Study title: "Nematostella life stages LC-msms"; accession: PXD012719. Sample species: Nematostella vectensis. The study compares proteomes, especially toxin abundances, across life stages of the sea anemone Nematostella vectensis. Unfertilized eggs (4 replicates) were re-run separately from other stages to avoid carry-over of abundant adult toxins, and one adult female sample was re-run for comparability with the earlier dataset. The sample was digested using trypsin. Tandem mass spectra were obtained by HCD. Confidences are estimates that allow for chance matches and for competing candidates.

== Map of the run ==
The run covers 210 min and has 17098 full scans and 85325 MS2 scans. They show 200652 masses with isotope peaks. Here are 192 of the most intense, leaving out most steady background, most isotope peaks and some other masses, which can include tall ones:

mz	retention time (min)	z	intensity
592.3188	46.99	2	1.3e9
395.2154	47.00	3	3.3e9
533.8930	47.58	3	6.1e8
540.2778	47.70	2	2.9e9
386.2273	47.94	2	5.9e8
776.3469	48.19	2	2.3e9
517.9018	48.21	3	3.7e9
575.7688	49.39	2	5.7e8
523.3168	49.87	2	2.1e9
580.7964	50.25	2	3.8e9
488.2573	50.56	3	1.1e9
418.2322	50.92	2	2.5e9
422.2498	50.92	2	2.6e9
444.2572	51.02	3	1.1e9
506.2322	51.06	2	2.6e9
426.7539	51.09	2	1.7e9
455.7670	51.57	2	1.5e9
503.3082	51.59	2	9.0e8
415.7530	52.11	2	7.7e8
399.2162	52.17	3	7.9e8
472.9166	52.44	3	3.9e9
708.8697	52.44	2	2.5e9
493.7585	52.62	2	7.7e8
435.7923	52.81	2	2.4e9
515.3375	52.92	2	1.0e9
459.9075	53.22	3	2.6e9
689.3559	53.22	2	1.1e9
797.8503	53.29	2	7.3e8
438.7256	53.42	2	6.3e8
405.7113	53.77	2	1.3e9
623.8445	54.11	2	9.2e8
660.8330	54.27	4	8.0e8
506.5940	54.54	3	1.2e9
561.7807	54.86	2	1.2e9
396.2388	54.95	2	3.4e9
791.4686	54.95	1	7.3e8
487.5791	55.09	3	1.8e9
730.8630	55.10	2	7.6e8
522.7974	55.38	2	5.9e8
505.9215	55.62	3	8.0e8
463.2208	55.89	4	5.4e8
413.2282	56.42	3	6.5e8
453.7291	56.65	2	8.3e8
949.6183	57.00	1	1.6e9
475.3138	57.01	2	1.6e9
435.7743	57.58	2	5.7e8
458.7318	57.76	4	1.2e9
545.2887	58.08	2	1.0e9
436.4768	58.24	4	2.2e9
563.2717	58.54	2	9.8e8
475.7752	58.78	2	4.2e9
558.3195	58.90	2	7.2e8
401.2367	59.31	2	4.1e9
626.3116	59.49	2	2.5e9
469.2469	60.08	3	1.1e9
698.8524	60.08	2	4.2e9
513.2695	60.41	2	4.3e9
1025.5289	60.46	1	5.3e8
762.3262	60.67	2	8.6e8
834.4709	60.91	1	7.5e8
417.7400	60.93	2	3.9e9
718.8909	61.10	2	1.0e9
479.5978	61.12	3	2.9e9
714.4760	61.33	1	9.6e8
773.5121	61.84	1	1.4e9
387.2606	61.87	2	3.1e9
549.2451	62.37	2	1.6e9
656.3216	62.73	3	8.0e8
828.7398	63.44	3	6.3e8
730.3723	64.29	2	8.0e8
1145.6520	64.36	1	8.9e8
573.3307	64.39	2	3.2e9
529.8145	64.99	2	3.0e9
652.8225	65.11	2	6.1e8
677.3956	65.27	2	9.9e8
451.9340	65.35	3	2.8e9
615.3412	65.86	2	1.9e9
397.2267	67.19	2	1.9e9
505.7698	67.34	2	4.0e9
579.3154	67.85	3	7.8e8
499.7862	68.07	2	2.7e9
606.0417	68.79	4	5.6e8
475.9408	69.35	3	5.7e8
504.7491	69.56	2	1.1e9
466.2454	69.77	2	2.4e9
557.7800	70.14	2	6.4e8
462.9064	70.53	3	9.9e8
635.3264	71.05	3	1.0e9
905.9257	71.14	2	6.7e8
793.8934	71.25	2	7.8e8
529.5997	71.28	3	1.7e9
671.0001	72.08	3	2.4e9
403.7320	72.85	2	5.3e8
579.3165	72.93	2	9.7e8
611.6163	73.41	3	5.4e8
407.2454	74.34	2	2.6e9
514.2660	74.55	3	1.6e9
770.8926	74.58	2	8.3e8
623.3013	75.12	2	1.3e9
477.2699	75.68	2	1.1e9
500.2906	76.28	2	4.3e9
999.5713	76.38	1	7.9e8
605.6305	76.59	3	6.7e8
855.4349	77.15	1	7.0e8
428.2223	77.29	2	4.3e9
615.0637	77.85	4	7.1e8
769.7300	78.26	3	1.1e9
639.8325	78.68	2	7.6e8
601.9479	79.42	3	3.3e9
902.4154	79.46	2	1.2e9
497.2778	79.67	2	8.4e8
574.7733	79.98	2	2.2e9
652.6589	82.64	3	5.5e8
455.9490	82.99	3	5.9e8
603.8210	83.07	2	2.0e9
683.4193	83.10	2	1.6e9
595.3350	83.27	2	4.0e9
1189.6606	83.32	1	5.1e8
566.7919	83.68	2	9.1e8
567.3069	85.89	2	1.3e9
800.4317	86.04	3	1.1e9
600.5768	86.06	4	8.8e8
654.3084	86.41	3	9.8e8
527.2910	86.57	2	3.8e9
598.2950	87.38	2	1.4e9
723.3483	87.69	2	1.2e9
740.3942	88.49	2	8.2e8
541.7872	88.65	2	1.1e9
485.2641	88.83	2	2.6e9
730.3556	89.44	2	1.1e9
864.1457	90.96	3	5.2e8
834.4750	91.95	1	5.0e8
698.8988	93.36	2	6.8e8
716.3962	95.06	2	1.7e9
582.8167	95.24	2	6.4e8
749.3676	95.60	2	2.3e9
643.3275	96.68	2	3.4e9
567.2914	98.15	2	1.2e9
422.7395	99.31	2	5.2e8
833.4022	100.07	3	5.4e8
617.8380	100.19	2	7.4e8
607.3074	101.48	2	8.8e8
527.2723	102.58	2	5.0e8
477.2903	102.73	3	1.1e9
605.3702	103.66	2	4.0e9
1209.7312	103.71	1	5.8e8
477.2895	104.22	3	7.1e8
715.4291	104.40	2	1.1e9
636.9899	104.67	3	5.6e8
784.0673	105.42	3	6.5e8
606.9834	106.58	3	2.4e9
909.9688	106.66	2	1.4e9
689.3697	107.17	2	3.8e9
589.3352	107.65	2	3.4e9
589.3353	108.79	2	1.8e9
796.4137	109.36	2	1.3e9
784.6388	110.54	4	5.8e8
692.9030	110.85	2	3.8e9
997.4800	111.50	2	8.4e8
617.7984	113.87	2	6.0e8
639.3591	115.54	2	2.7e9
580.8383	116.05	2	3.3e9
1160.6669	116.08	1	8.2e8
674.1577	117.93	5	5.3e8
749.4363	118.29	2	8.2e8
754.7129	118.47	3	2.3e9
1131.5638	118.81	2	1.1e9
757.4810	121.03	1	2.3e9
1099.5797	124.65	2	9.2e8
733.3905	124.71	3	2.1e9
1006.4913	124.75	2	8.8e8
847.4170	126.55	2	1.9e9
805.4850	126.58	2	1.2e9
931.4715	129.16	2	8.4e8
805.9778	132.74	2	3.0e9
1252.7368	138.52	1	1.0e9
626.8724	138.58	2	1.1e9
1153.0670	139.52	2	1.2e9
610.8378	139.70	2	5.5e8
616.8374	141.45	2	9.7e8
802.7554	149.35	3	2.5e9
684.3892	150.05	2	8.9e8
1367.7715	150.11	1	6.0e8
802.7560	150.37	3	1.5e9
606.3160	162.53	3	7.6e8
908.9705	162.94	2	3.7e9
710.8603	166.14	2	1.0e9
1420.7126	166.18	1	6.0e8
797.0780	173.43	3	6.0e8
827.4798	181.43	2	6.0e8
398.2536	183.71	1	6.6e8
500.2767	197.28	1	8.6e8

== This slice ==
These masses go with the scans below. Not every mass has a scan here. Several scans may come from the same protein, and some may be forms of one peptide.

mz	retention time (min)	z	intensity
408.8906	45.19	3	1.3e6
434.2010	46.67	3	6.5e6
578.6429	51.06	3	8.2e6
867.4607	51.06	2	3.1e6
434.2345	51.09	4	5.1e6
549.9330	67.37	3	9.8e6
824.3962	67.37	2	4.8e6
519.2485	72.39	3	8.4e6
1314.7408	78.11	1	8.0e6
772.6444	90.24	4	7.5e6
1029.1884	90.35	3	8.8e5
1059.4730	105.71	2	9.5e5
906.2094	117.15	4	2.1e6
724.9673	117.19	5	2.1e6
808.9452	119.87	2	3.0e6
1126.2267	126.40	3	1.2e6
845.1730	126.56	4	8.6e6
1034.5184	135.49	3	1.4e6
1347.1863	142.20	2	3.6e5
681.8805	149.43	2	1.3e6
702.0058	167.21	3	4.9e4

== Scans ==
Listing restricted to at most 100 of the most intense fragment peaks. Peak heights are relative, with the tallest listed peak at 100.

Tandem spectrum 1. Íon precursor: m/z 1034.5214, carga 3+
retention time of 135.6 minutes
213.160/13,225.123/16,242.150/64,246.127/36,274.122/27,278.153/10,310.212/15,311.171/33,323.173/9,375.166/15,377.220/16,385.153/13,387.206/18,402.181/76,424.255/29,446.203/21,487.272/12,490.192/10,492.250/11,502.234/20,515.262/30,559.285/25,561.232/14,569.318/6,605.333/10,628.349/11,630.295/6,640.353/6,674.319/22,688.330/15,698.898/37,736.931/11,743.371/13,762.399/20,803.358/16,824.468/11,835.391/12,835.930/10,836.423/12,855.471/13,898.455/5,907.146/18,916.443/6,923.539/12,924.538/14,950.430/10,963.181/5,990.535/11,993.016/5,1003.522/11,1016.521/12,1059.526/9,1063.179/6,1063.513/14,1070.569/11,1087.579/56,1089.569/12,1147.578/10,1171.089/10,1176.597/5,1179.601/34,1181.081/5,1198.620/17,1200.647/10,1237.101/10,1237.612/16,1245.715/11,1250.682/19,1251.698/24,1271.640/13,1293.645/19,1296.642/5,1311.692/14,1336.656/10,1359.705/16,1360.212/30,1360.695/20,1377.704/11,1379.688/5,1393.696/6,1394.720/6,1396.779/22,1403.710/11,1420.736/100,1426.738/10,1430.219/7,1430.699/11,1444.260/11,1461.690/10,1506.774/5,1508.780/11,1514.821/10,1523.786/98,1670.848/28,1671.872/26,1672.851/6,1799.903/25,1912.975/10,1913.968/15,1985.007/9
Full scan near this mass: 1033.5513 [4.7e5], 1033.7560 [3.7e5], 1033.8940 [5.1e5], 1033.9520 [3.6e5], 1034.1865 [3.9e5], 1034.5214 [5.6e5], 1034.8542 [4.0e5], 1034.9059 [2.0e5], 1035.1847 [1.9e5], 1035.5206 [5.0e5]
Call: LQC[+57.0215]IIDPNYAIEFPDIQNTHLLDVMK at M+1 (almost certain)
Peaks accounted for:
| m/z | ion |
|---|---|
| 225.123 | b2-NH3 |
| 242.150 | b2 |
| 278.153 | y2 |
| 375.166 | internal-PNY |
| 377.220 | y3 |
| 385.153 | b3-NH3 |
| 387.206 | internal-C[+57.0215]II |
| 402.181 | b3 |
| 446.203 | internal-PNYA |
| 487.272 | a4 |
| 490.192 | internal-DPNY |
| 492.250 | y4 |
| 502.234 | internal-C[+57.0215]IID |
| 515.262 | b4 |
| 559.285 | internal-PNYAI |
| 605.333 | y5 |
| 628.349 | b5 |
| 688.330 | internal-PNYAIE |
| 743.371 | b6 |
| 762.399 | y13^2+ |
| 835.930 | y14^2+ |
| 855.471 | y7 |
| 1070.569 | y9 |
| 1171.089 | y20-NH3^2+ |
| 1179.601 | y20^2+ |
| 1198.620 | y10 |
| 1237.101 | y21^2+ |
| 1237.612 | y21^2+ isotope |
| 1293.645 | y22^2+ |
| 1296.642 | b22-NH3^2+ |
| 1311.692 | y11 |
| 1403.710 | b24-NH3^2+ |
| 1426.738 | y12 |
| 1430.219 | y24^2+ |
| 1430.699 | b12 |
| 1506.774 | y13-NH3 |
| 1523.786 | y13 |
| 1670.848 | y14 |
| 1799.903 | y15 |
| 1912.975 | y16 |
| 1913.968 | y16 isotope |

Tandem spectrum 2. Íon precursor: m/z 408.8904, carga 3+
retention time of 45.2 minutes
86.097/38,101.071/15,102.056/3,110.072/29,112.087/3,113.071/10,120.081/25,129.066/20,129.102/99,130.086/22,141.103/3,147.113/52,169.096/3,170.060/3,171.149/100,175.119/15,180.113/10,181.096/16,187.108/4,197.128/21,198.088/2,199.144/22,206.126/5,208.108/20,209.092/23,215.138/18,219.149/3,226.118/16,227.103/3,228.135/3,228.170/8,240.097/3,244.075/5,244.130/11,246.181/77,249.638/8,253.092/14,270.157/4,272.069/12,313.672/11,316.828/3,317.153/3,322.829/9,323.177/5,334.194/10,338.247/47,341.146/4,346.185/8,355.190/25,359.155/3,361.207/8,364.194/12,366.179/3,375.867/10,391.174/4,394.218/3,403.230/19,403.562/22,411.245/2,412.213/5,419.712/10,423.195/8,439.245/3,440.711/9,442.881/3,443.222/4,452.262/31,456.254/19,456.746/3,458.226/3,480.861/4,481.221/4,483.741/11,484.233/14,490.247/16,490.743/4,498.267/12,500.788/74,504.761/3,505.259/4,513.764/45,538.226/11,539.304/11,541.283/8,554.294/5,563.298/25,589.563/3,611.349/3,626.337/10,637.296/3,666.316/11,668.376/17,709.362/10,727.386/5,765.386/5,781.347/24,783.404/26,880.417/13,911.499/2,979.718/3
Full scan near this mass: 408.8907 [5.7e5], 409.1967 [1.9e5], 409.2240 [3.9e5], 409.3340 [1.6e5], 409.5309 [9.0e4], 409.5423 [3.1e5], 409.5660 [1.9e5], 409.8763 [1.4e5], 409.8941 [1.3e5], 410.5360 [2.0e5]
Call: VVDKDGIHDVK (almost certain)
Peaks accounted for:
| m/z | ion |
|---|---|
| 86.097 | imm L/I |
| 110.072 | imm H |
| 129.102 | y1-H2O |
| 130.086 | y1-NH3 |
| 147.113 | y1 |
| 171.149 | a2 |
| 199.144 | b2 |
| 228.170 | y2-H2O |
| 246.181 | y2 |
| 249.638 | y4^2+ |
| 359.155 | internal-DKD |
| 361.207 | y3 |
| 366.179 | internal-IHD |
| 375.867 | y10^3+ |
| 423.195 | internal-DGIH |
| 456.254 | y8^2+ |
| 458.226 | internal-VDKD |
| 490.247 | b9^2+ |
| 498.267 | y4 |
| 504.761 | y9-H2O^2+ |
| 505.259 | y9-NH3^2+ |
| 513.764 | y9^2+ |
| 554.294 | y10-H2O^2+ |
| 563.298 | y10^2+ |
| 611.349 | y5 |
| 668.376 | y6 |
| 727.386 | b7 |
| 765.386 | y7-H2O |
| 783.404 | y7 |
| 911.499 | y8 |

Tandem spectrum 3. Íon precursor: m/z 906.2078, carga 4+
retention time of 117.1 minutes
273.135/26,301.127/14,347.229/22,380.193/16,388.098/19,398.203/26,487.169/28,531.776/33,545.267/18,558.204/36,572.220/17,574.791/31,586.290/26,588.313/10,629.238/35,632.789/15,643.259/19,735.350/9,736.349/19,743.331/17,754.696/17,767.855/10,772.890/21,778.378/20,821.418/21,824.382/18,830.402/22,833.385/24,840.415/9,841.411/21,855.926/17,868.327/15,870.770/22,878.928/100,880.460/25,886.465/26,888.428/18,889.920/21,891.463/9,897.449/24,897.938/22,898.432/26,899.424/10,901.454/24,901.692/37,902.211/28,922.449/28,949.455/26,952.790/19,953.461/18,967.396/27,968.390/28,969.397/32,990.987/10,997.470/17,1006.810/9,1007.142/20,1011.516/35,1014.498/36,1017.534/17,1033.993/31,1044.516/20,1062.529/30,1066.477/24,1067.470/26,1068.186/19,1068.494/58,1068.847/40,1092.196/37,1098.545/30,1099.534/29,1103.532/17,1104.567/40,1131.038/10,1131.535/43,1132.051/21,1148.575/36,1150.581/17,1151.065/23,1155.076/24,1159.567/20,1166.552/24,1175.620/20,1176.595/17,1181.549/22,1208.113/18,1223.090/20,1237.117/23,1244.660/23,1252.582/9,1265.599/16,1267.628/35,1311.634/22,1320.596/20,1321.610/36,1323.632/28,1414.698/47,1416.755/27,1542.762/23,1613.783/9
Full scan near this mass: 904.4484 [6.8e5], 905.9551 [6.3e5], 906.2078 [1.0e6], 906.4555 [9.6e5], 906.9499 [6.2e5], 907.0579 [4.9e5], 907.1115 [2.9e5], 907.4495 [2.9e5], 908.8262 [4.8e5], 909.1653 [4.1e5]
Call: SRTPYMVNLLLAGHSSNEGPALYHMDYLAALSK at M+2 (almost certain)
Peaks accounted for:
| m/z | ion |
|---|---|
| 347.229 | y3 |
| 531.776 | b9^2+ |
| 574.791 | y10^2+ |
| 588.313 | b10^2+ |
| 735.350 | y20^3+ |
| 736.349 | b6 |
| 855.926 | b16-NH3^2+ |
| 901.454 | precursor-NH3^4+ |
| 949.455 | b8 |
| 1006.810 | b27^3+ |
| 1007.142 | b27^3+ isotope |
| 1011.516 | y9 |
| 1014.498 | b19^2+ |
| 1033.993 | y19^2+ |
| 1044.516 | b28^3+ |
| 1062.529 | b9 |
| 1068.186 | b29^3+ |
| 1098.545 | b21^2+ |
| 1131.038 | y21^2+ |
| 1131.535 | y10-NH3 |
| 1148.575 | y10 |
| 1155.076 | b22^2+ |
| 1166.552 | y22^2+ |
| 1175.620 | b10 |
| 1223.090 | y23^2+ |
| 1311.634 | y11 |
| 1416.755 | b13 |

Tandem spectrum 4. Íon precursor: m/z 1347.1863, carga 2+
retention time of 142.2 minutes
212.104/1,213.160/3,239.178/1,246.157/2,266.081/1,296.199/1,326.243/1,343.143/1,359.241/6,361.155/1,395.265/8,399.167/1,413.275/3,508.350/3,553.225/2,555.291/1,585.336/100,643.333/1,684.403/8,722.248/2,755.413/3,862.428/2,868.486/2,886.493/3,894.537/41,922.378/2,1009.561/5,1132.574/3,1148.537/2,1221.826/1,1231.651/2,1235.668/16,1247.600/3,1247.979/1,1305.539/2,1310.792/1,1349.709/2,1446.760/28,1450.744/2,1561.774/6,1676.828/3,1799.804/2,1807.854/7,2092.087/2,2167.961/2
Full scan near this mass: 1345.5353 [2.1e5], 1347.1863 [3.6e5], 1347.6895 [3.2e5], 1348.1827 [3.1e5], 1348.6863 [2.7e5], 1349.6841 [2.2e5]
Call: none found

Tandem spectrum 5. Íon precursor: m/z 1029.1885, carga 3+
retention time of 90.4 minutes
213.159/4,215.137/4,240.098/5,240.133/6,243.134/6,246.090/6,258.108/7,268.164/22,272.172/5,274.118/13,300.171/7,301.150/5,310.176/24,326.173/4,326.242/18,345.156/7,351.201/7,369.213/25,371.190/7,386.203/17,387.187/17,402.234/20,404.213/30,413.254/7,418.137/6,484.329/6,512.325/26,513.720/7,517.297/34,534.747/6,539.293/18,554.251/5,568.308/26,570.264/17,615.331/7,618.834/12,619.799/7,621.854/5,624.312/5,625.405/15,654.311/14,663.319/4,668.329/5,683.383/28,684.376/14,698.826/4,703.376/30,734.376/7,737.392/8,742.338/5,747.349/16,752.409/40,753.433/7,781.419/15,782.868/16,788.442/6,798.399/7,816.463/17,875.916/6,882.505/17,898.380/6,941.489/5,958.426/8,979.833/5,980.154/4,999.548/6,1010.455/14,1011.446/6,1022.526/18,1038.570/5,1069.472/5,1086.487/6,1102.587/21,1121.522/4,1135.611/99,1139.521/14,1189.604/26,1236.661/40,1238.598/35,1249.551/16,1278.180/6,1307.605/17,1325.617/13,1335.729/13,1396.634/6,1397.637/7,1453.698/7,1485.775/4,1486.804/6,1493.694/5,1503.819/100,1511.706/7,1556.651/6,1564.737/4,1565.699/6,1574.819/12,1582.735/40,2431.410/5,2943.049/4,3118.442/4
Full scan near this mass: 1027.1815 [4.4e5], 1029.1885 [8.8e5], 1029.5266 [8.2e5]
Call: ISNAHTIGC[+57.0215]NAVSWAPAVTPGSILEHPASK (almost certain)
Peaks accounted for:
| m/z | ion |
|---|---|
| 215.137 | internal-TI |
| 240.133 | internal-APA |
| 243.134 | internal-LE |
| 268.164 | internal-PAV |
| 274.118 | internal-SW |
| 345.156 | internal-SWA |
| 369.213 | internal-PAVT |
| 386.203 | b4 |
| 402.234 | y4 |
| 534.747 | b10^2+ |
| 539.293 | y5 |
| 568.308 | y11^2+ |
| 570.264 | b11^2+ |
| 618.834 | y12^2+ |
| 619.799 | b12^2+ |
| 624.312 | b6 |
| 654.311 | b13-H2O^2+ |
| 663.319 | b13^2+ |
| 668.329 | y6 |
| 737.392 | b7 |
| 747.349 | b14-H2O^2+ |
| 752.409 | y15^2+ |
| 781.419 | y7 |
| 782.868 | b15-H2O^2+ |
| 875.916 | b17^2+ |
| 1038.570 | y10 |
| 1121.522 | b11-H2O |
| 1135.611 | y11 |
| 1139.521 | b11 |
| 1236.661 | y12 |
| 1238.598 | b12 |
| 1307.605 | b13-H2O |
| 1325.617 | b13 |
| 1335.729 | y13 |
| 1486.804 | y15-NH3 |
| 1493.694 | b14-H2O |
| 1503.819 | y15 |
| 1511.706 | b14 |
| 1564.737 | b15-H2O |
| 1565.699 | b15-NH3 |
| 1582.735 | b15 |

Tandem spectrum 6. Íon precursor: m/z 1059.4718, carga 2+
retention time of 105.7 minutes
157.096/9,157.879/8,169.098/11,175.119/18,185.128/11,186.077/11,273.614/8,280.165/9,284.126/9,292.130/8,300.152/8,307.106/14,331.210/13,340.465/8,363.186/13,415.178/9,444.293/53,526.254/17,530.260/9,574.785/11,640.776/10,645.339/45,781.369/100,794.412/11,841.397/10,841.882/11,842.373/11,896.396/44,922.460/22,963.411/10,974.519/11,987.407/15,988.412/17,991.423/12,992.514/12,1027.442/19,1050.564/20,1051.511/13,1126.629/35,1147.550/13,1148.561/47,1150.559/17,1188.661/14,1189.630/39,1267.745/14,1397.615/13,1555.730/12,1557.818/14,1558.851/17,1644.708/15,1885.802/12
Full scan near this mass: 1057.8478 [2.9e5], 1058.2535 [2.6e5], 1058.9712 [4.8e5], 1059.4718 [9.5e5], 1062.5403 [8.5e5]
Call: ALDDFDSQVVMDPASYSEK at M+1 (almost certain)
Peaks accounted for:
| m/z | ion |
|---|---|
| 185.128 | b2 |
| 300.152 | b3 |
| 363.186 | y3 |
| 415.178 | b4 |
| 526.254 | y4 |
| 781.369 | y7 |
| 896.396 | y8 |
| 991.423 | b9 |
| 1027.442 | y9 |

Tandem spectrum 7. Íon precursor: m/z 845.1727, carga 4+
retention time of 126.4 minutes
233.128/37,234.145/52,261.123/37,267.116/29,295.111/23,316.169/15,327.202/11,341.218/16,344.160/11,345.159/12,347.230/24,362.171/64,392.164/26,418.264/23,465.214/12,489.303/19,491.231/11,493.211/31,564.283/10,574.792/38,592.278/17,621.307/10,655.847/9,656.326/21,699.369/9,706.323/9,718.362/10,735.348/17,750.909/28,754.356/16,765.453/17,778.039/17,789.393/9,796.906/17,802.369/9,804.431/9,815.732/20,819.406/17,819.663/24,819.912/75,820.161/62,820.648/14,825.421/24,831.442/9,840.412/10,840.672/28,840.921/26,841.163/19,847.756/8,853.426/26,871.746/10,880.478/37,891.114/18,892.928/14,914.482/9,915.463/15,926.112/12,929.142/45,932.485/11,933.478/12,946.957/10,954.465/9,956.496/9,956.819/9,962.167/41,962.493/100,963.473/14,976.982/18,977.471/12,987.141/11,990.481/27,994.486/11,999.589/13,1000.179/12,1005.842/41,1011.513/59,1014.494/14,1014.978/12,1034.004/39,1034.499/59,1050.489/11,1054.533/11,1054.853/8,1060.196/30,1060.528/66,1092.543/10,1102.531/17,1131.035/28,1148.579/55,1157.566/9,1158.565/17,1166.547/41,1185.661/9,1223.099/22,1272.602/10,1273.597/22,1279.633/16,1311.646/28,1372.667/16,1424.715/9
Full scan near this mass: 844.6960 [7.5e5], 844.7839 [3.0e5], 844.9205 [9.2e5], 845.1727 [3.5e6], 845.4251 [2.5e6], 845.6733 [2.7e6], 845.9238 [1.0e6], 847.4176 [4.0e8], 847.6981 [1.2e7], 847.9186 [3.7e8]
Call: TPYMVNLLLAGHSSNEGPALYHMDYLAALSK at M+1 (almost certain)
Peaks accounted for:
| m/z | ion |
|---|---|
| 233.128 | internal-PY-CO |
| 234.145 | y2 |
| 261.123 | internal-PY |
| 267.116 | internal-YM-CO |
| 295.111 | internal-YM |
| 327.202 | internal-VNL |
| 341.218 | internal-NLL |
| 344.160 | b3-H2O |
| 345.159 | internal-MVN |
| 347.230 | y3 |
| 362.171 | b3 |
| 392.164 | internal-PYM |
| 418.264 | y4 |
| 465.214 | a4 |
| 489.303 | y5 |
| 491.231 | internal-PYMV |
| 493.211 | b4 |
| 564.283 | a5 |
| 574.792 | y10^2+ |
| 592.278 | b5 |
| 655.847 | b12^2+ |
| 656.326 | y11^2+ |
| 699.369 | b13^2+ |
| 706.323 | b6 |
| 718.362 | internal-PYMVNL |
| 735.348 | y20^3+ |
| 754.356 | y21^3+ |
| 765.453 | y7 |
| 778.039 | y22^3+ |
| 789.393 | b22^3+ |
| 796.906 | y14^2+ |
| 802.369 | b7-NH3 |
| 815.732 | y23^3+ |
| 819.406 | b7 |
| 819.663 | y30^4+ |
| 819.912 | y30^4+ isotope |
| 820.161 | y30^4+ 2nd isotope |
| 825.421 | y15^2+ |
| 840.412 | precursor-H2O^4+ |
| 840.672 | precursor-NH3^4+ |
| 840.921 | precursor-NH3^4+ isotope |
| 853.426 | y24^3+ |
| 880.478 | y8 |
| 891.114 | y25^3+ |
| 892.928 | b17^2+ |
| 914.482 | b8-H2O |
| 915.463 | b8-NH3 |
| 929.142 | y26^3+ |
| 932.485 | b8 |
| 946.957 | y17^2+ |
| 962.167 | y27^3+ |
| 962.493 | y27^3+ isotope |
| 963.473 | b26^3+ |
| 976.982 | b19^2+ |
| 987.141 | b27^3+ |
| 990.481 | y18^2+ |
| 994.486 | y9-NH3 |
| 1005.842 | y28^3+ |
| 1011.513 | y9 |
| 1034.004 | y19^2+ |
| 1034.499 | y19^2+ isotope |
| 1060.196 | y29^3+ |
| 1060.528 | y29^3+ isotope |
| 1092.543 | y30^3+ |
| 1102.531 | y20^2+ |
| 1131.035 | y21^2+ |
| 1148.579 | y10 |
| 1157.566 | y22-H2O^2+ |
| 1166.547 | y22^2+ |
| 1223.099 | y23^2+ |
| 1279.633 | y24^2+ |
| 1311.646 | y11 |
| 1424.715 | y12 |

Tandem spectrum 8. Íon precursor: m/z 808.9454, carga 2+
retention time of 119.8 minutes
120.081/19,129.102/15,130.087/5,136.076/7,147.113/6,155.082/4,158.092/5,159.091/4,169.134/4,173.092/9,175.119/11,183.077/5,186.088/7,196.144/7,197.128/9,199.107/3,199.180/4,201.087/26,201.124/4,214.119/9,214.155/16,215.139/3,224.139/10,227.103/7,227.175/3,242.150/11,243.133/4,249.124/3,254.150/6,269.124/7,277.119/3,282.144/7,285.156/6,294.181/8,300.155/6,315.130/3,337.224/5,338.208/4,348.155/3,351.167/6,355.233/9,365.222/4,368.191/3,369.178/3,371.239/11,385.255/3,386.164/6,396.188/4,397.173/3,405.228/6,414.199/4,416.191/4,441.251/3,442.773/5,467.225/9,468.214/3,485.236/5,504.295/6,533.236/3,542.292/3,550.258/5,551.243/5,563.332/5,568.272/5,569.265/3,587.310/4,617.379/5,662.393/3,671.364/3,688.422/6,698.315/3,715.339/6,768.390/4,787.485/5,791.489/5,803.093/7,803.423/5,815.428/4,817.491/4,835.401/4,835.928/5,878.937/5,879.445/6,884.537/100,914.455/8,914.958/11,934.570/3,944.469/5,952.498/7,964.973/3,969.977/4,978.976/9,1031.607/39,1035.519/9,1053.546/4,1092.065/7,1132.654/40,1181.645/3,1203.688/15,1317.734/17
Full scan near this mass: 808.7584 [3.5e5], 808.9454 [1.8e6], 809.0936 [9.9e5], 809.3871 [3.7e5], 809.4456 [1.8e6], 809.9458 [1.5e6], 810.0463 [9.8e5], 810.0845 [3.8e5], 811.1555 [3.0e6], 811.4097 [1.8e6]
Call: EAVNATFPVALVMVR (almost certain)
Peaks accounted for:
| m/z | ion |
|---|---|
| 120.081 | imm F |
| 158.092 | y1-NH3 |
| 169.134 | internal-PV-CO |
| 173.092 | a2 |
| 175.119 | y1 |
| 183.077 | b2-H2O |
| 186.088 | internal-NA |
| 197.128 | internal-PV |
| 201.087 | b2 |
| 214.119 | internal-VN |
| 249.124 | internal-TF |
| 282.144 | b3-H2O |
| 285.156 | internal-AVN |
| 300.155 | b3 |
| 396.188 | b4-H2O |
| 397.173 | b4-NH3 |
| 405.228 | y3 |
| 414.199 | b4 |
| 442.773 | y8^2+ |
| 467.225 | b5-H2O |
| 485.236 | b5 |
| 504.295 | y4 |
| 568.272 | b6-H2O |
| 617.379 | y5 |
| 688.422 | y6 |
| 715.339 | b7-H2O |
| 787.485 | y7 |
| 884.537 | y8 |
| 1031.607 | y9 |
| 1132.654 | y10 |
| 1203.688 | y11 |
| 1317.734 | y12 |

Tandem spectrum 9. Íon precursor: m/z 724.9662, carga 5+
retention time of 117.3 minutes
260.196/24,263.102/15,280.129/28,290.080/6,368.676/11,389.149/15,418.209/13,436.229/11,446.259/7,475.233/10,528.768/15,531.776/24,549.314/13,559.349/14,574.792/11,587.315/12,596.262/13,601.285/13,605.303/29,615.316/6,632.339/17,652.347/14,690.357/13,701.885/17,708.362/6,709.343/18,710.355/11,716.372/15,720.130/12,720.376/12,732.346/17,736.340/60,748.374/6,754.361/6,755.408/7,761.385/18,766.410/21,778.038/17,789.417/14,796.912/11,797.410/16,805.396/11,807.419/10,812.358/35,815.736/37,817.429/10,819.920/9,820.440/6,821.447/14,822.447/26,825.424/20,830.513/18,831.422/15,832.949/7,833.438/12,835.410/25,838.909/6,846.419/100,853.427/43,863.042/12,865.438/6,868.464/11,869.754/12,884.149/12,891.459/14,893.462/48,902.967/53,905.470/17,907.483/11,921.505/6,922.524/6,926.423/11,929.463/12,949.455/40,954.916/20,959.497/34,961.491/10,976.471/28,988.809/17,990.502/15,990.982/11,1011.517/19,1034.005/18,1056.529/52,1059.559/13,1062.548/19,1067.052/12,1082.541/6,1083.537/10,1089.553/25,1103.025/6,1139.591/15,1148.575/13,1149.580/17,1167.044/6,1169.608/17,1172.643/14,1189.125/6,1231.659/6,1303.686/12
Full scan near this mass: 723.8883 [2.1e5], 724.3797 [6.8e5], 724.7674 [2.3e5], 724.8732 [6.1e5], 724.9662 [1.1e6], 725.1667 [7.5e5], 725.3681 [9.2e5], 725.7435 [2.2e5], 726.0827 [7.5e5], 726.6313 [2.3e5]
Call: SRTPYMVNLLLAGHSSNEGPALYHMDYLAALSK at M+1 (about even); else SRTPYMVNLLLAGHSSN[+0.9840]EGPALYHMDYLAALSK (less likely)
Peaks accounted for under the best match:
| m/z | ion |
|---|---|
| 368.676 | b6^2+ |
| 418.209 | b7^2+ |
| 475.233 | b8^2+ |
| 531.776 | b9^2+ |
| 574.792 | y10^2+ |
| 605.303 | b5 |
| 736.340 | b6 |
| 748.374 | y13^2+ |
| 754.361 | y21^3+ |
| 778.038 | y22^3+ |
| 796.912 | y14^2+ |
| 797.410 | y14^2+ isotope |
| 807.419 | a7 |
| 815.736 | y23^3+ |
| 825.424 | y15^2+ |
| 835.410 | b7 |
| 853.427 | y24^3+ |
| 949.455 | b8 |
| 1011.517 | y9 |
| 1034.005 | y19^2+ |
| 1062.548 | b9 |
| 1089.553 | b21-H2O^2+ |
| 1148.575 | y10 |
| 1149.580 | y10 isotope |

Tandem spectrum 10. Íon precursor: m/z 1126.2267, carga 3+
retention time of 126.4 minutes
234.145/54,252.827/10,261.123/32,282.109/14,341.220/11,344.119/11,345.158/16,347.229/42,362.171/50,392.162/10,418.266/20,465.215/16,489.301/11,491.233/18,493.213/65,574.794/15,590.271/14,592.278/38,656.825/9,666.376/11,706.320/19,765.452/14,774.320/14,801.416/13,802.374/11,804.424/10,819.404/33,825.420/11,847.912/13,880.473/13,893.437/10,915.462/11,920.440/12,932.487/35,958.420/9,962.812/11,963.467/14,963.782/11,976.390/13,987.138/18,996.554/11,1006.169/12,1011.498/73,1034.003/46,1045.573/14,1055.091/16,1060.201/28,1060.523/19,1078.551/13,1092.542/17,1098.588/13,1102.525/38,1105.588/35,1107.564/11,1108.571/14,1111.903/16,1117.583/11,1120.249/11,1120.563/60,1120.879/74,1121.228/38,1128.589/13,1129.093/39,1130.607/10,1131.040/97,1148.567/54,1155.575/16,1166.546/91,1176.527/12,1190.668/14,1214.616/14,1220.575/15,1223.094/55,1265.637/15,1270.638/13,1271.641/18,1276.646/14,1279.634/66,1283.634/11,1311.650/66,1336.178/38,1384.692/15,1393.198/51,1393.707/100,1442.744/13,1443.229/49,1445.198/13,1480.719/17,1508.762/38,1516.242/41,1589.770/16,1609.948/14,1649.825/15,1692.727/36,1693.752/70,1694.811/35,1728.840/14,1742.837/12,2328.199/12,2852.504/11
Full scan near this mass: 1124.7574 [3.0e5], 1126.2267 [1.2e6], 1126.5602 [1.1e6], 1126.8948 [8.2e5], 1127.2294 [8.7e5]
Call: TPYMVNLLLAGHSSNEGPALYHMDYLAALSK (almost certain)
Peaks accounted for:
| m/z | ion |
|---|---|
| 234.145 | y2 |
| 261.123 | internal-PY |
| 341.220 | internal-NLL |
| 345.158 | internal-MVN |
| 347.229 | y3 |
| 362.171 | b3 |
| 392.162 | internal-PYM |
| 418.266 | y4 |
| 465.215 | a4 |
| 489.301 | y5 |
| 491.233 | internal-PYMV |
| 493.213 | b4 |
| 574.794 | y10^2+ |
| 592.278 | b5 |
| 706.320 | b6 |
| 765.452 | y7 |
| 802.374 | b7-NH3 |
| 819.404 | b7 |
| 825.420 | y15^2+ |
| 880.473 | y8 |
| 915.462 | b8-NH3 |
| 932.487 | b8 |
| 1034.003 | y19^2+ |
| 1045.573 | b9 |
| 1092.542 | y30^3+ |
| 1098.588 | b10-H2O |
| 1102.525 | y20^2+ |
| 1120.563 | precursor-NH3^3+ |
| 1131.040 | y21^2+ |
| 1148.567 | y10 |
| 1166.546 | y22^2+ |
| 1223.094 | y23^2+ |
| 1270.638 | y24-H2O^2+ |
| 1279.634 | y24^2+ |
| 1311.650 | y11 |
| 1336.178 | y25^2+ |
| 1384.692 | y26-NH3^2+ |
| 1393.198 | y26^2+ |
| 1393.707 | y26^2+ isotope |
| 1442.744 | y27^2+ |
| 1589.770 | y29^2+ |
| 1649.825 | y15 |

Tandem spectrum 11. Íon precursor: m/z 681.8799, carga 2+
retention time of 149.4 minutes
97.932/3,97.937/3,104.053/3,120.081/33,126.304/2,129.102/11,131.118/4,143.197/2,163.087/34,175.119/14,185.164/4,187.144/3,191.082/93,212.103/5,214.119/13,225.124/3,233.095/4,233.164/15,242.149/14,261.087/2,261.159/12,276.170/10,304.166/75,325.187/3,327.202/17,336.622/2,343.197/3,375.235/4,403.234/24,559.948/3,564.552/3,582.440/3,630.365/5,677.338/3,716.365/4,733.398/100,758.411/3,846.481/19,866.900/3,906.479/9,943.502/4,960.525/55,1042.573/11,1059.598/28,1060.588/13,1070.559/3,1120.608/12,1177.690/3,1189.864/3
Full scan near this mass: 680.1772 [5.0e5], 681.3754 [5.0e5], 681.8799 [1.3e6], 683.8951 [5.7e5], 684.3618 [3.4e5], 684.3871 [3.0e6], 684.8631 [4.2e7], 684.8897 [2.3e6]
Call: [+43.0058]-FIVNLPNFTVR (highly likely)
Peaks accounted for:
| m/z | ion |
|---|---|
| 120.081 | imm F |
| 163.087 | a1 |
| 175.119 | y1 |
| 191.082 | b1 |
| 212.103 | internal-PN |
| 214.119 | internal-VN |
| 276.170 | a2 |
| 304.166 | b2 |
| 325.187 | internal-NLP |
| 327.202 | internal-IVN |
| 375.235 | y3 |
| 403.234 | b3 |
| 630.365 | b5 |
| 716.365 | y6-NH3 |
| 733.398 | y6 |
| 846.481 | y7 |
| 943.502 | y8-NH3 |
| 960.525 | y8 |
| 1042.573 | y9-NH3 |
| 1059.598 | y9 |

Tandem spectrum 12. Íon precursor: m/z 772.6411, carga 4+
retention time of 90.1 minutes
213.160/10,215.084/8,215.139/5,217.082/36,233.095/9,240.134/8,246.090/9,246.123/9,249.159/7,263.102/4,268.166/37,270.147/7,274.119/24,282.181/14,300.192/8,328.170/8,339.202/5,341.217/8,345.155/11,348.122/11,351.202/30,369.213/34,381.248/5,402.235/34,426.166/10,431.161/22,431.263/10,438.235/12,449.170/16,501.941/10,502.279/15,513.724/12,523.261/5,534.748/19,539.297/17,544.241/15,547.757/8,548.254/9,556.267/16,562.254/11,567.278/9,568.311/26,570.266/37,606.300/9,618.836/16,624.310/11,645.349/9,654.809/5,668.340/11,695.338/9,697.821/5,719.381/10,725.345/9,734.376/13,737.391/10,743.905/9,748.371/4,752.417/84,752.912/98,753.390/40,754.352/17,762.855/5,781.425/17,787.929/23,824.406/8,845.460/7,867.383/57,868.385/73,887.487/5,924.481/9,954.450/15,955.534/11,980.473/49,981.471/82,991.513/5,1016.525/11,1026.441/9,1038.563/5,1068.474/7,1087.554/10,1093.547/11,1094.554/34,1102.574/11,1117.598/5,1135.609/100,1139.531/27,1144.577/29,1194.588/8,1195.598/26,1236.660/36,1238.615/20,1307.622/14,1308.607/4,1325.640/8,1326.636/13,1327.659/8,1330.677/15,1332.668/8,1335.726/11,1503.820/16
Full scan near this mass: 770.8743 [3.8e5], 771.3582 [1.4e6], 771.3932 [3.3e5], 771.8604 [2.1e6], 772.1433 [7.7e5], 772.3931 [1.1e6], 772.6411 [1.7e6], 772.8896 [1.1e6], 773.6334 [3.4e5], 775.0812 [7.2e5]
Call: ISNAHTIGC[+57.0215]NAVSWAPAVTPGSILEHPASK at M+2 (almost certain)
Peaks accounted for:
| m/z | ion |
|---|---|
| 240.134 | internal-APA |
| 268.166 | internal-PAV |
| 270.147 | y5^2+ |
| 339.202 | internal-APAV |
| 345.155 | internal-SWA |
| 369.213 | internal-PAVT |
| 402.235 | y4 |
| 501.941 | y15^3+ |
| 502.279 | y15^3+ isotope |
| 523.261 | b5 |
| 534.748 | b10^2+ |
| 539.297 | y5 |
| 568.311 | y11^2+ |
| 570.266 | b11^2+ |
| 606.300 | b6-H2O |
| 618.836 | y12^2+ |
| 624.310 | b6 |
| 654.809 | b13-NH3^2+ |
| 668.340 | y6 |
| 719.381 | b7-H2O |
| 737.391 | b7 |
| 743.905 | y15-NH3^2+ |
| 752.417 | y15^2+ |
| 752.912 | y15^2+ isotope |
| 781.425 | y7 |
| 787.929 | y16^2+ |
| 924.481 | y18^2+ |
| 954.450 | b9 |
| 980.473 | b29^3+ |
| 991.513 | y29^3+ |
| 1038.563 | y10 |
| 1068.474 | b10 |
| 1117.598 | y11-H2O |
| 1135.609 | y11 |
| 1139.531 | b11 |
| 1144.577 | b23-NH3^2+ |
| 1236.660 | y12 |
| 1238.615 | b12 |
| 1307.622 | b13-H2O |
| 1308.607 | b13-NH3 |
| 1325.640 | b13 |
| 1326.636 | b13 isotope |
| 1335.726 | y13 |
| 1503.820 | y15 |

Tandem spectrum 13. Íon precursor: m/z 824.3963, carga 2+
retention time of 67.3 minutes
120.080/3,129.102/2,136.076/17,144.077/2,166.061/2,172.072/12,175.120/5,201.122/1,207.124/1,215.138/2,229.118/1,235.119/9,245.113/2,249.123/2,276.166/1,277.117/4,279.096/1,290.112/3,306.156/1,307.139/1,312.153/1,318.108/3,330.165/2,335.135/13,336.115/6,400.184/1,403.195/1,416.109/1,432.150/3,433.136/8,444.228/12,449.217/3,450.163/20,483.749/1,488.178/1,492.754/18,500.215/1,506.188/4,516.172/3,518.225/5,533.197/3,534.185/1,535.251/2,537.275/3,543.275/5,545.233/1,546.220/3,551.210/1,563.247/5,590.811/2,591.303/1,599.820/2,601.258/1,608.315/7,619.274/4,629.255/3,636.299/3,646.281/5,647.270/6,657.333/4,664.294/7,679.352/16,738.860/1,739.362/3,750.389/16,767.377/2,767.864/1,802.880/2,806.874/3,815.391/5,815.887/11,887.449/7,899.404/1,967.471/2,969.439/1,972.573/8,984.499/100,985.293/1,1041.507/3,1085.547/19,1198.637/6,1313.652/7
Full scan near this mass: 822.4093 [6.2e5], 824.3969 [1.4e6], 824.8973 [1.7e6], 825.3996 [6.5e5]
Call: NGYDLTPHAAANFTR (almost certain)
Peaks accounted for:
| m/z | ion |
|---|---|
| 120.080 | imm F |
| 136.076 | imm Y |
| 144.077 | a2 |
| 172.072 | b2 |
| 175.120 | y1 |
| 201.122 | internal-DL-CO |
| 207.124 | internal-PH-CO |
| 215.138 | internal-LT |
| 229.118 | internal-DL |
| 235.119 | internal-PH |
| 249.123 | internal-FT |
| 276.166 | y2 |
| 279.096 | internal-YD |
| 306.156 | internal-PHA |
| 307.139 | a3 |
| 312.153 | internal-DLT-H2O |
| 318.108 | b3-NH3 |
| 330.165 | internal-DLT |
| 335.135 | b3 |
| 432.150 | b4-H2O |
| 433.136 | b4-NH3 |
| 444.228 | y8^2+ |
| 450.163 | b4 |
| 483.749 | y9-H2O^2+ |
| 492.754 | y9^2+ |
| 535.251 | a5 |
| 537.275 | y4 |
| 543.275 | y10^2+ |
| 545.233 | b5-H2O |
| 546.220 | b5-NH3 |
| 563.247 | b5 |
| 590.811 | y11-H2O^2+ |
| 591.303 | y11-NH3^2+ |
| 599.820 | y11^2+ |
| 608.315 | y5 |
| 636.299 | a6 |
| 646.281 | b6-H2O |
| 647.270 | b6-NH3 |
| 657.333 | y12^2+ |
| 664.294 | b6 |
| 679.352 | y6 |
| 738.860 | y13^2+ |
| 750.389 | y7 |
| 767.377 | y14^2+ |
| 815.391 | precursor-H2O^2+ |
| 815.887 | precursor-NH3^2+ |
| 887.449 | y8 |
| 967.471 | y9-NH3 |
| 969.439 | b9 |
| 984.499 | y9 |
| 1085.547 | y10 |
| 1198.637 | y11 |
| 1313.652 | y12 |

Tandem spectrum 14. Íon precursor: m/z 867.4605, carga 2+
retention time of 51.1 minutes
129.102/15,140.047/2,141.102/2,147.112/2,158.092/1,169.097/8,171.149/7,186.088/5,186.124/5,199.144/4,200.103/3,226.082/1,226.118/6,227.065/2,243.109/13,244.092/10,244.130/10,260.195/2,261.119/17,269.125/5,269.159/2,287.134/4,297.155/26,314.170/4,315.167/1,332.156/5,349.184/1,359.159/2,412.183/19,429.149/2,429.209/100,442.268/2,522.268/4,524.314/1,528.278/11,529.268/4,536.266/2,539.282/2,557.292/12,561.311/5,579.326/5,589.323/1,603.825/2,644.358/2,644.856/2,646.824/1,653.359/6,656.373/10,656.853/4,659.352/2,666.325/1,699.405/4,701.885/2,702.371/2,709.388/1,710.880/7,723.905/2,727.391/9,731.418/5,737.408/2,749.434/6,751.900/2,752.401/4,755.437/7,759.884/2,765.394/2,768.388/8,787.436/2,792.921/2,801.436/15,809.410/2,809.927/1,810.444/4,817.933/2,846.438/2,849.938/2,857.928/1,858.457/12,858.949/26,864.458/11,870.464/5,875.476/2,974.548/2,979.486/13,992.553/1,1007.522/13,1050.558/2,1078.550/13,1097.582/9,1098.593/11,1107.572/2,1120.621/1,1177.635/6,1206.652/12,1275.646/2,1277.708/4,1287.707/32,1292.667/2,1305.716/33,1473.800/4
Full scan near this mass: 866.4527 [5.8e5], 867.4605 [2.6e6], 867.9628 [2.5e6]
Against scan 2, this peptide measures about 509.26 Da heavier. The peaks in common include that scan's b2 and b7. Moved by the same mass: scan 2's y1 to 656.373 (y6 here), y2 to 755.437 (y7 here), y3 to 870.464 (y8 here), y4 to 1007.522 (y9 here), y5 to 1120.621 (y10 here).
Call: VVDKDGIHDVKVPAQN (almost certain)
Peaks accounted for:
| m/z | ion |
|---|---|
| 141.102 | internal-PA-CO |
| 169.097 | internal-PA |
| 171.149 | a2 |
| 199.144 | b2 |
| 200.103 | internal-AQ |
| 243.109 | y2-H2O |
| 244.092 | y2-NH3 |
| 244.130 | internal-DK |
| 261.119 | y2 |
| 297.155 | internal-PAQ |
| 314.170 | b3 |
| 332.156 | y3 |
| 412.183 | y4-NH3 |
| 429.209 | y4 |
| 442.268 | b4 |
| 528.278 | y5 |
| 539.282 | b5-H2O |
| 557.292 | b5 |
| 589.323 | y11^2+ |
| 603.825 | b11^2+ |
| 644.358 | b12-H2O^2+ |
| 644.856 | b12-NH3^2+ |
| 646.824 | y12^2+ |
| 653.359 | b12^2+ |
| 656.373 | y6 |
| 699.405 | a7 |
| 701.885 | b13^2+ |
| 702.371 | y13-NH3^2+ |
| 709.388 | b7-H2O |
| 710.880 | y13^2+ |
| 727.391 | b7 |
| 737.408 | b14^2+ |
| 755.437 | y7 |
| 759.884 | y14-NH3^2+ |
| 768.388 | y14^2+ |
| 792.921 | b15-NH3^2+ |
| 801.436 | b15^2+ |
| 809.410 | y15-NH3^2+ |
| 817.933 | y15^2+ |
| 846.438 | b8-H2O |
| 858.457 | precursor-H2O^2+ |
| 858.949 | precursor-NH3^2+ |
| 864.458 | b8 |
| 870.464 | y8 |
| 979.486 | b9 |
| 1007.522 | y9 |
| 1050.558 | a10 |
| 1078.550 | b10 |
| 1120.621 | y10 |
| 1177.635 | y11 |
| 1206.652 | b11 |
| 1275.646 | y12-NH3 |
| 1287.707 | b12-H2O |
| 1292.667 | y12 |
| 1305.716 | b12 |
| 1473.800 | b14 |

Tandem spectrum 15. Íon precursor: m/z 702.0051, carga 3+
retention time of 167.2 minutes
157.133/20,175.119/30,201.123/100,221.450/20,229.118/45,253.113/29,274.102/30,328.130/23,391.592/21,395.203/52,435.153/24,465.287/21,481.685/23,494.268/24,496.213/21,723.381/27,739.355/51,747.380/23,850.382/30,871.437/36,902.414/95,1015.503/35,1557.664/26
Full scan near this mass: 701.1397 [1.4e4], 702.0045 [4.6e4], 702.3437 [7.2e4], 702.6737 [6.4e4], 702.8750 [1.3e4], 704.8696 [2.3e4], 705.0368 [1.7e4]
Call: ASDVWSLGC[+57.0215]ILYNMVYGR (highly likely)
Peaks accounted for:
| m/z | ion |
|---|---|
| 175.119 | y1 |
| 274.102 | b3 |
| 395.203 | y3 |
| 494.268 | y4 |
| 739.355 | y6 |
| 902.414 | y7 |
| 1015.503 | y8 |

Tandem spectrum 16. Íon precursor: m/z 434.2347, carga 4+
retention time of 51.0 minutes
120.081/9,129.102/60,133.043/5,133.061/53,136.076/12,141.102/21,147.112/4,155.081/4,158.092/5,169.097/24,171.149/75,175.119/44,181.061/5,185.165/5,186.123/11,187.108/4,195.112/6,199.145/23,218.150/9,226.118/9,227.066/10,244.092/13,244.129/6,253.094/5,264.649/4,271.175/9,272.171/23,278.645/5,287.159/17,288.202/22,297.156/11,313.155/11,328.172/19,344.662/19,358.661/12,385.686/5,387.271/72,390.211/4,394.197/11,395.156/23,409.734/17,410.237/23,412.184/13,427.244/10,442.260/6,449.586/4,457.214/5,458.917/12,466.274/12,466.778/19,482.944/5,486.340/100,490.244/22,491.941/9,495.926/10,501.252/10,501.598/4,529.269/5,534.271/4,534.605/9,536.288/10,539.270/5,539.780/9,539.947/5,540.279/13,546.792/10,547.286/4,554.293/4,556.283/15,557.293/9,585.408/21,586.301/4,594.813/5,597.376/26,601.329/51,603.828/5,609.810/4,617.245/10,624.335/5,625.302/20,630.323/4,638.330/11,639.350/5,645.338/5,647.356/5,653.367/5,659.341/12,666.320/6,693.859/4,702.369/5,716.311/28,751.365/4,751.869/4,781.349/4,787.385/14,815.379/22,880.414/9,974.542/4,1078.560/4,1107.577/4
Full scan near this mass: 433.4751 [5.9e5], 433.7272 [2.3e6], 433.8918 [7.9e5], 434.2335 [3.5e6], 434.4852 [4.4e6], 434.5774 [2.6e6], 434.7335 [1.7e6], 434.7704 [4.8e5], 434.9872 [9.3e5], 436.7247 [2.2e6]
The same neutral mass as scan 14, in a different charge state and at about the same time. Shared peaks include scan 14's b2, b5, b10, b11^2+ and b12^2+.
Call: VVDKDGIHDVKVPAQN (almost certain)
Peaks accounted for:
| m/z | ion |
|---|---|
| 133.061 | y1 |
| 171.149 | a2 |
| 199.145 | b2 |
| 244.092 | y2-NH3 |
| 412.184 | y4-NH3 |
| 490.244 | b9^2+ |
| 491.941 | b14^3+ |
| 539.780 | b10^2+ |
| 540.279 | b10^2+ isotope |
| 557.293 | b5 |
| 603.828 | b11^2+ |
| 639.350 | y6-NH3 |
| 653.367 | b12^2+ |
| 702.369 | y13-NH3^2+ |
| 1078.560 | b10 |

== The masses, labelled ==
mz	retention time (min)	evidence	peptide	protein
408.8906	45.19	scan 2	VVDKDGIHDVK	Proteasome subunit beta (A7STW4)
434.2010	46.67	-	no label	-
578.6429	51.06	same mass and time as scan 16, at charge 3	VVDKDGIHDVKVPAQN	Proteasome subunit beta (A7STW4)
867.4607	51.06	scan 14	VVDKDGIHDVKVPAQN	Proteasome subunit beta (A7STW4)
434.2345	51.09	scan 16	VVDKDGIHDVKVPAQN	Proteasome subunit beta (A7STW4)
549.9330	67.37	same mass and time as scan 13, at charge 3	NGYDLTPHAAANFTR	Proteasome subunit beta (A7STW4)
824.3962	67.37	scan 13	NGYDLTPHAAANFTR	Proteasome subunit beta (A7STW4)
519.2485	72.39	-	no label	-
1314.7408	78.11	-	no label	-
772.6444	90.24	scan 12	ISNAHTIGC[+57.0215]NAVSWAPAVTPGSILEHPASK at M+2	Protein SEC13 homolog (A7S9W6)
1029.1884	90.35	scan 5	ISNAHTIGC[+57.0215]NAVSWAPAVTPGSILEHPASK	Protein SEC13 homolog (A7S9W6)
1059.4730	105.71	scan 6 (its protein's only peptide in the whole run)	ALDDFDSQVVMDPASYSEK at M+1	Catenin alpha (A7RIF5) (rests on one peptide)
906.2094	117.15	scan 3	SRTPYMVNLLLAGHSSNEGPALYHMDYLAALSK at M+2	Proteasome subunit beta (A7STW4)
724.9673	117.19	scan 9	SRTPYMVNLLLAGHSSNEGPALYHMDYLAALSK at M+1 (uncertain)	Proteasome subunit beta (A7STW4)
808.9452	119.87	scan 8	EAVNATFPVALVMVR	Deoxyribose-phosphate aldolase (A7S9A2)
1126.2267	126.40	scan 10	TPYMVNLLLAGHSSNEGPALYHMDYLAALSK	Proteasome subunit beta (A7STW4)
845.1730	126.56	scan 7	TPYMVNLLLAGHSSNEGPALYHMDYLAALSK at M+1	Proteasome subunit beta (A7STW4)
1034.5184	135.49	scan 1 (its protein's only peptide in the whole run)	LQC[+57.0215]IIDPNYAIEFPDIQNTHLLDVMK at M+1	Protein kinase domain-containing protein (A7SZW1) (rests on one peptide)
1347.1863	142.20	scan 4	no label	-
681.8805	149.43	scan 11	[+43.0058]-FIVNLPNFTVR	Proteasome subunit beta (A7STW4)
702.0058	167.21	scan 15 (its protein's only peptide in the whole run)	ASDVWSLGC[+57.0215]ILYNMVYGR	Protein kinase domain-containing protein (A7SZW1) (rests on one peptide)

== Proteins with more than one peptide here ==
- Scans 1 and 15: 2 peptides of Protein kinase domain-containing protein (NEMVEDRAFT_v1g175874, A7SZW1). These scans cover residues 173-190 and 203-228 of its 260 residues.
- Scans 2, 3, 7, 9, 10, 11, 13, 14 and 16: 6 peptides of Proteasome subunit beta (NEMVEDRAFT_v1g193516, A7STW4). These scans cover residues 71-85, 94-126 and 171-197 of its 197 residues.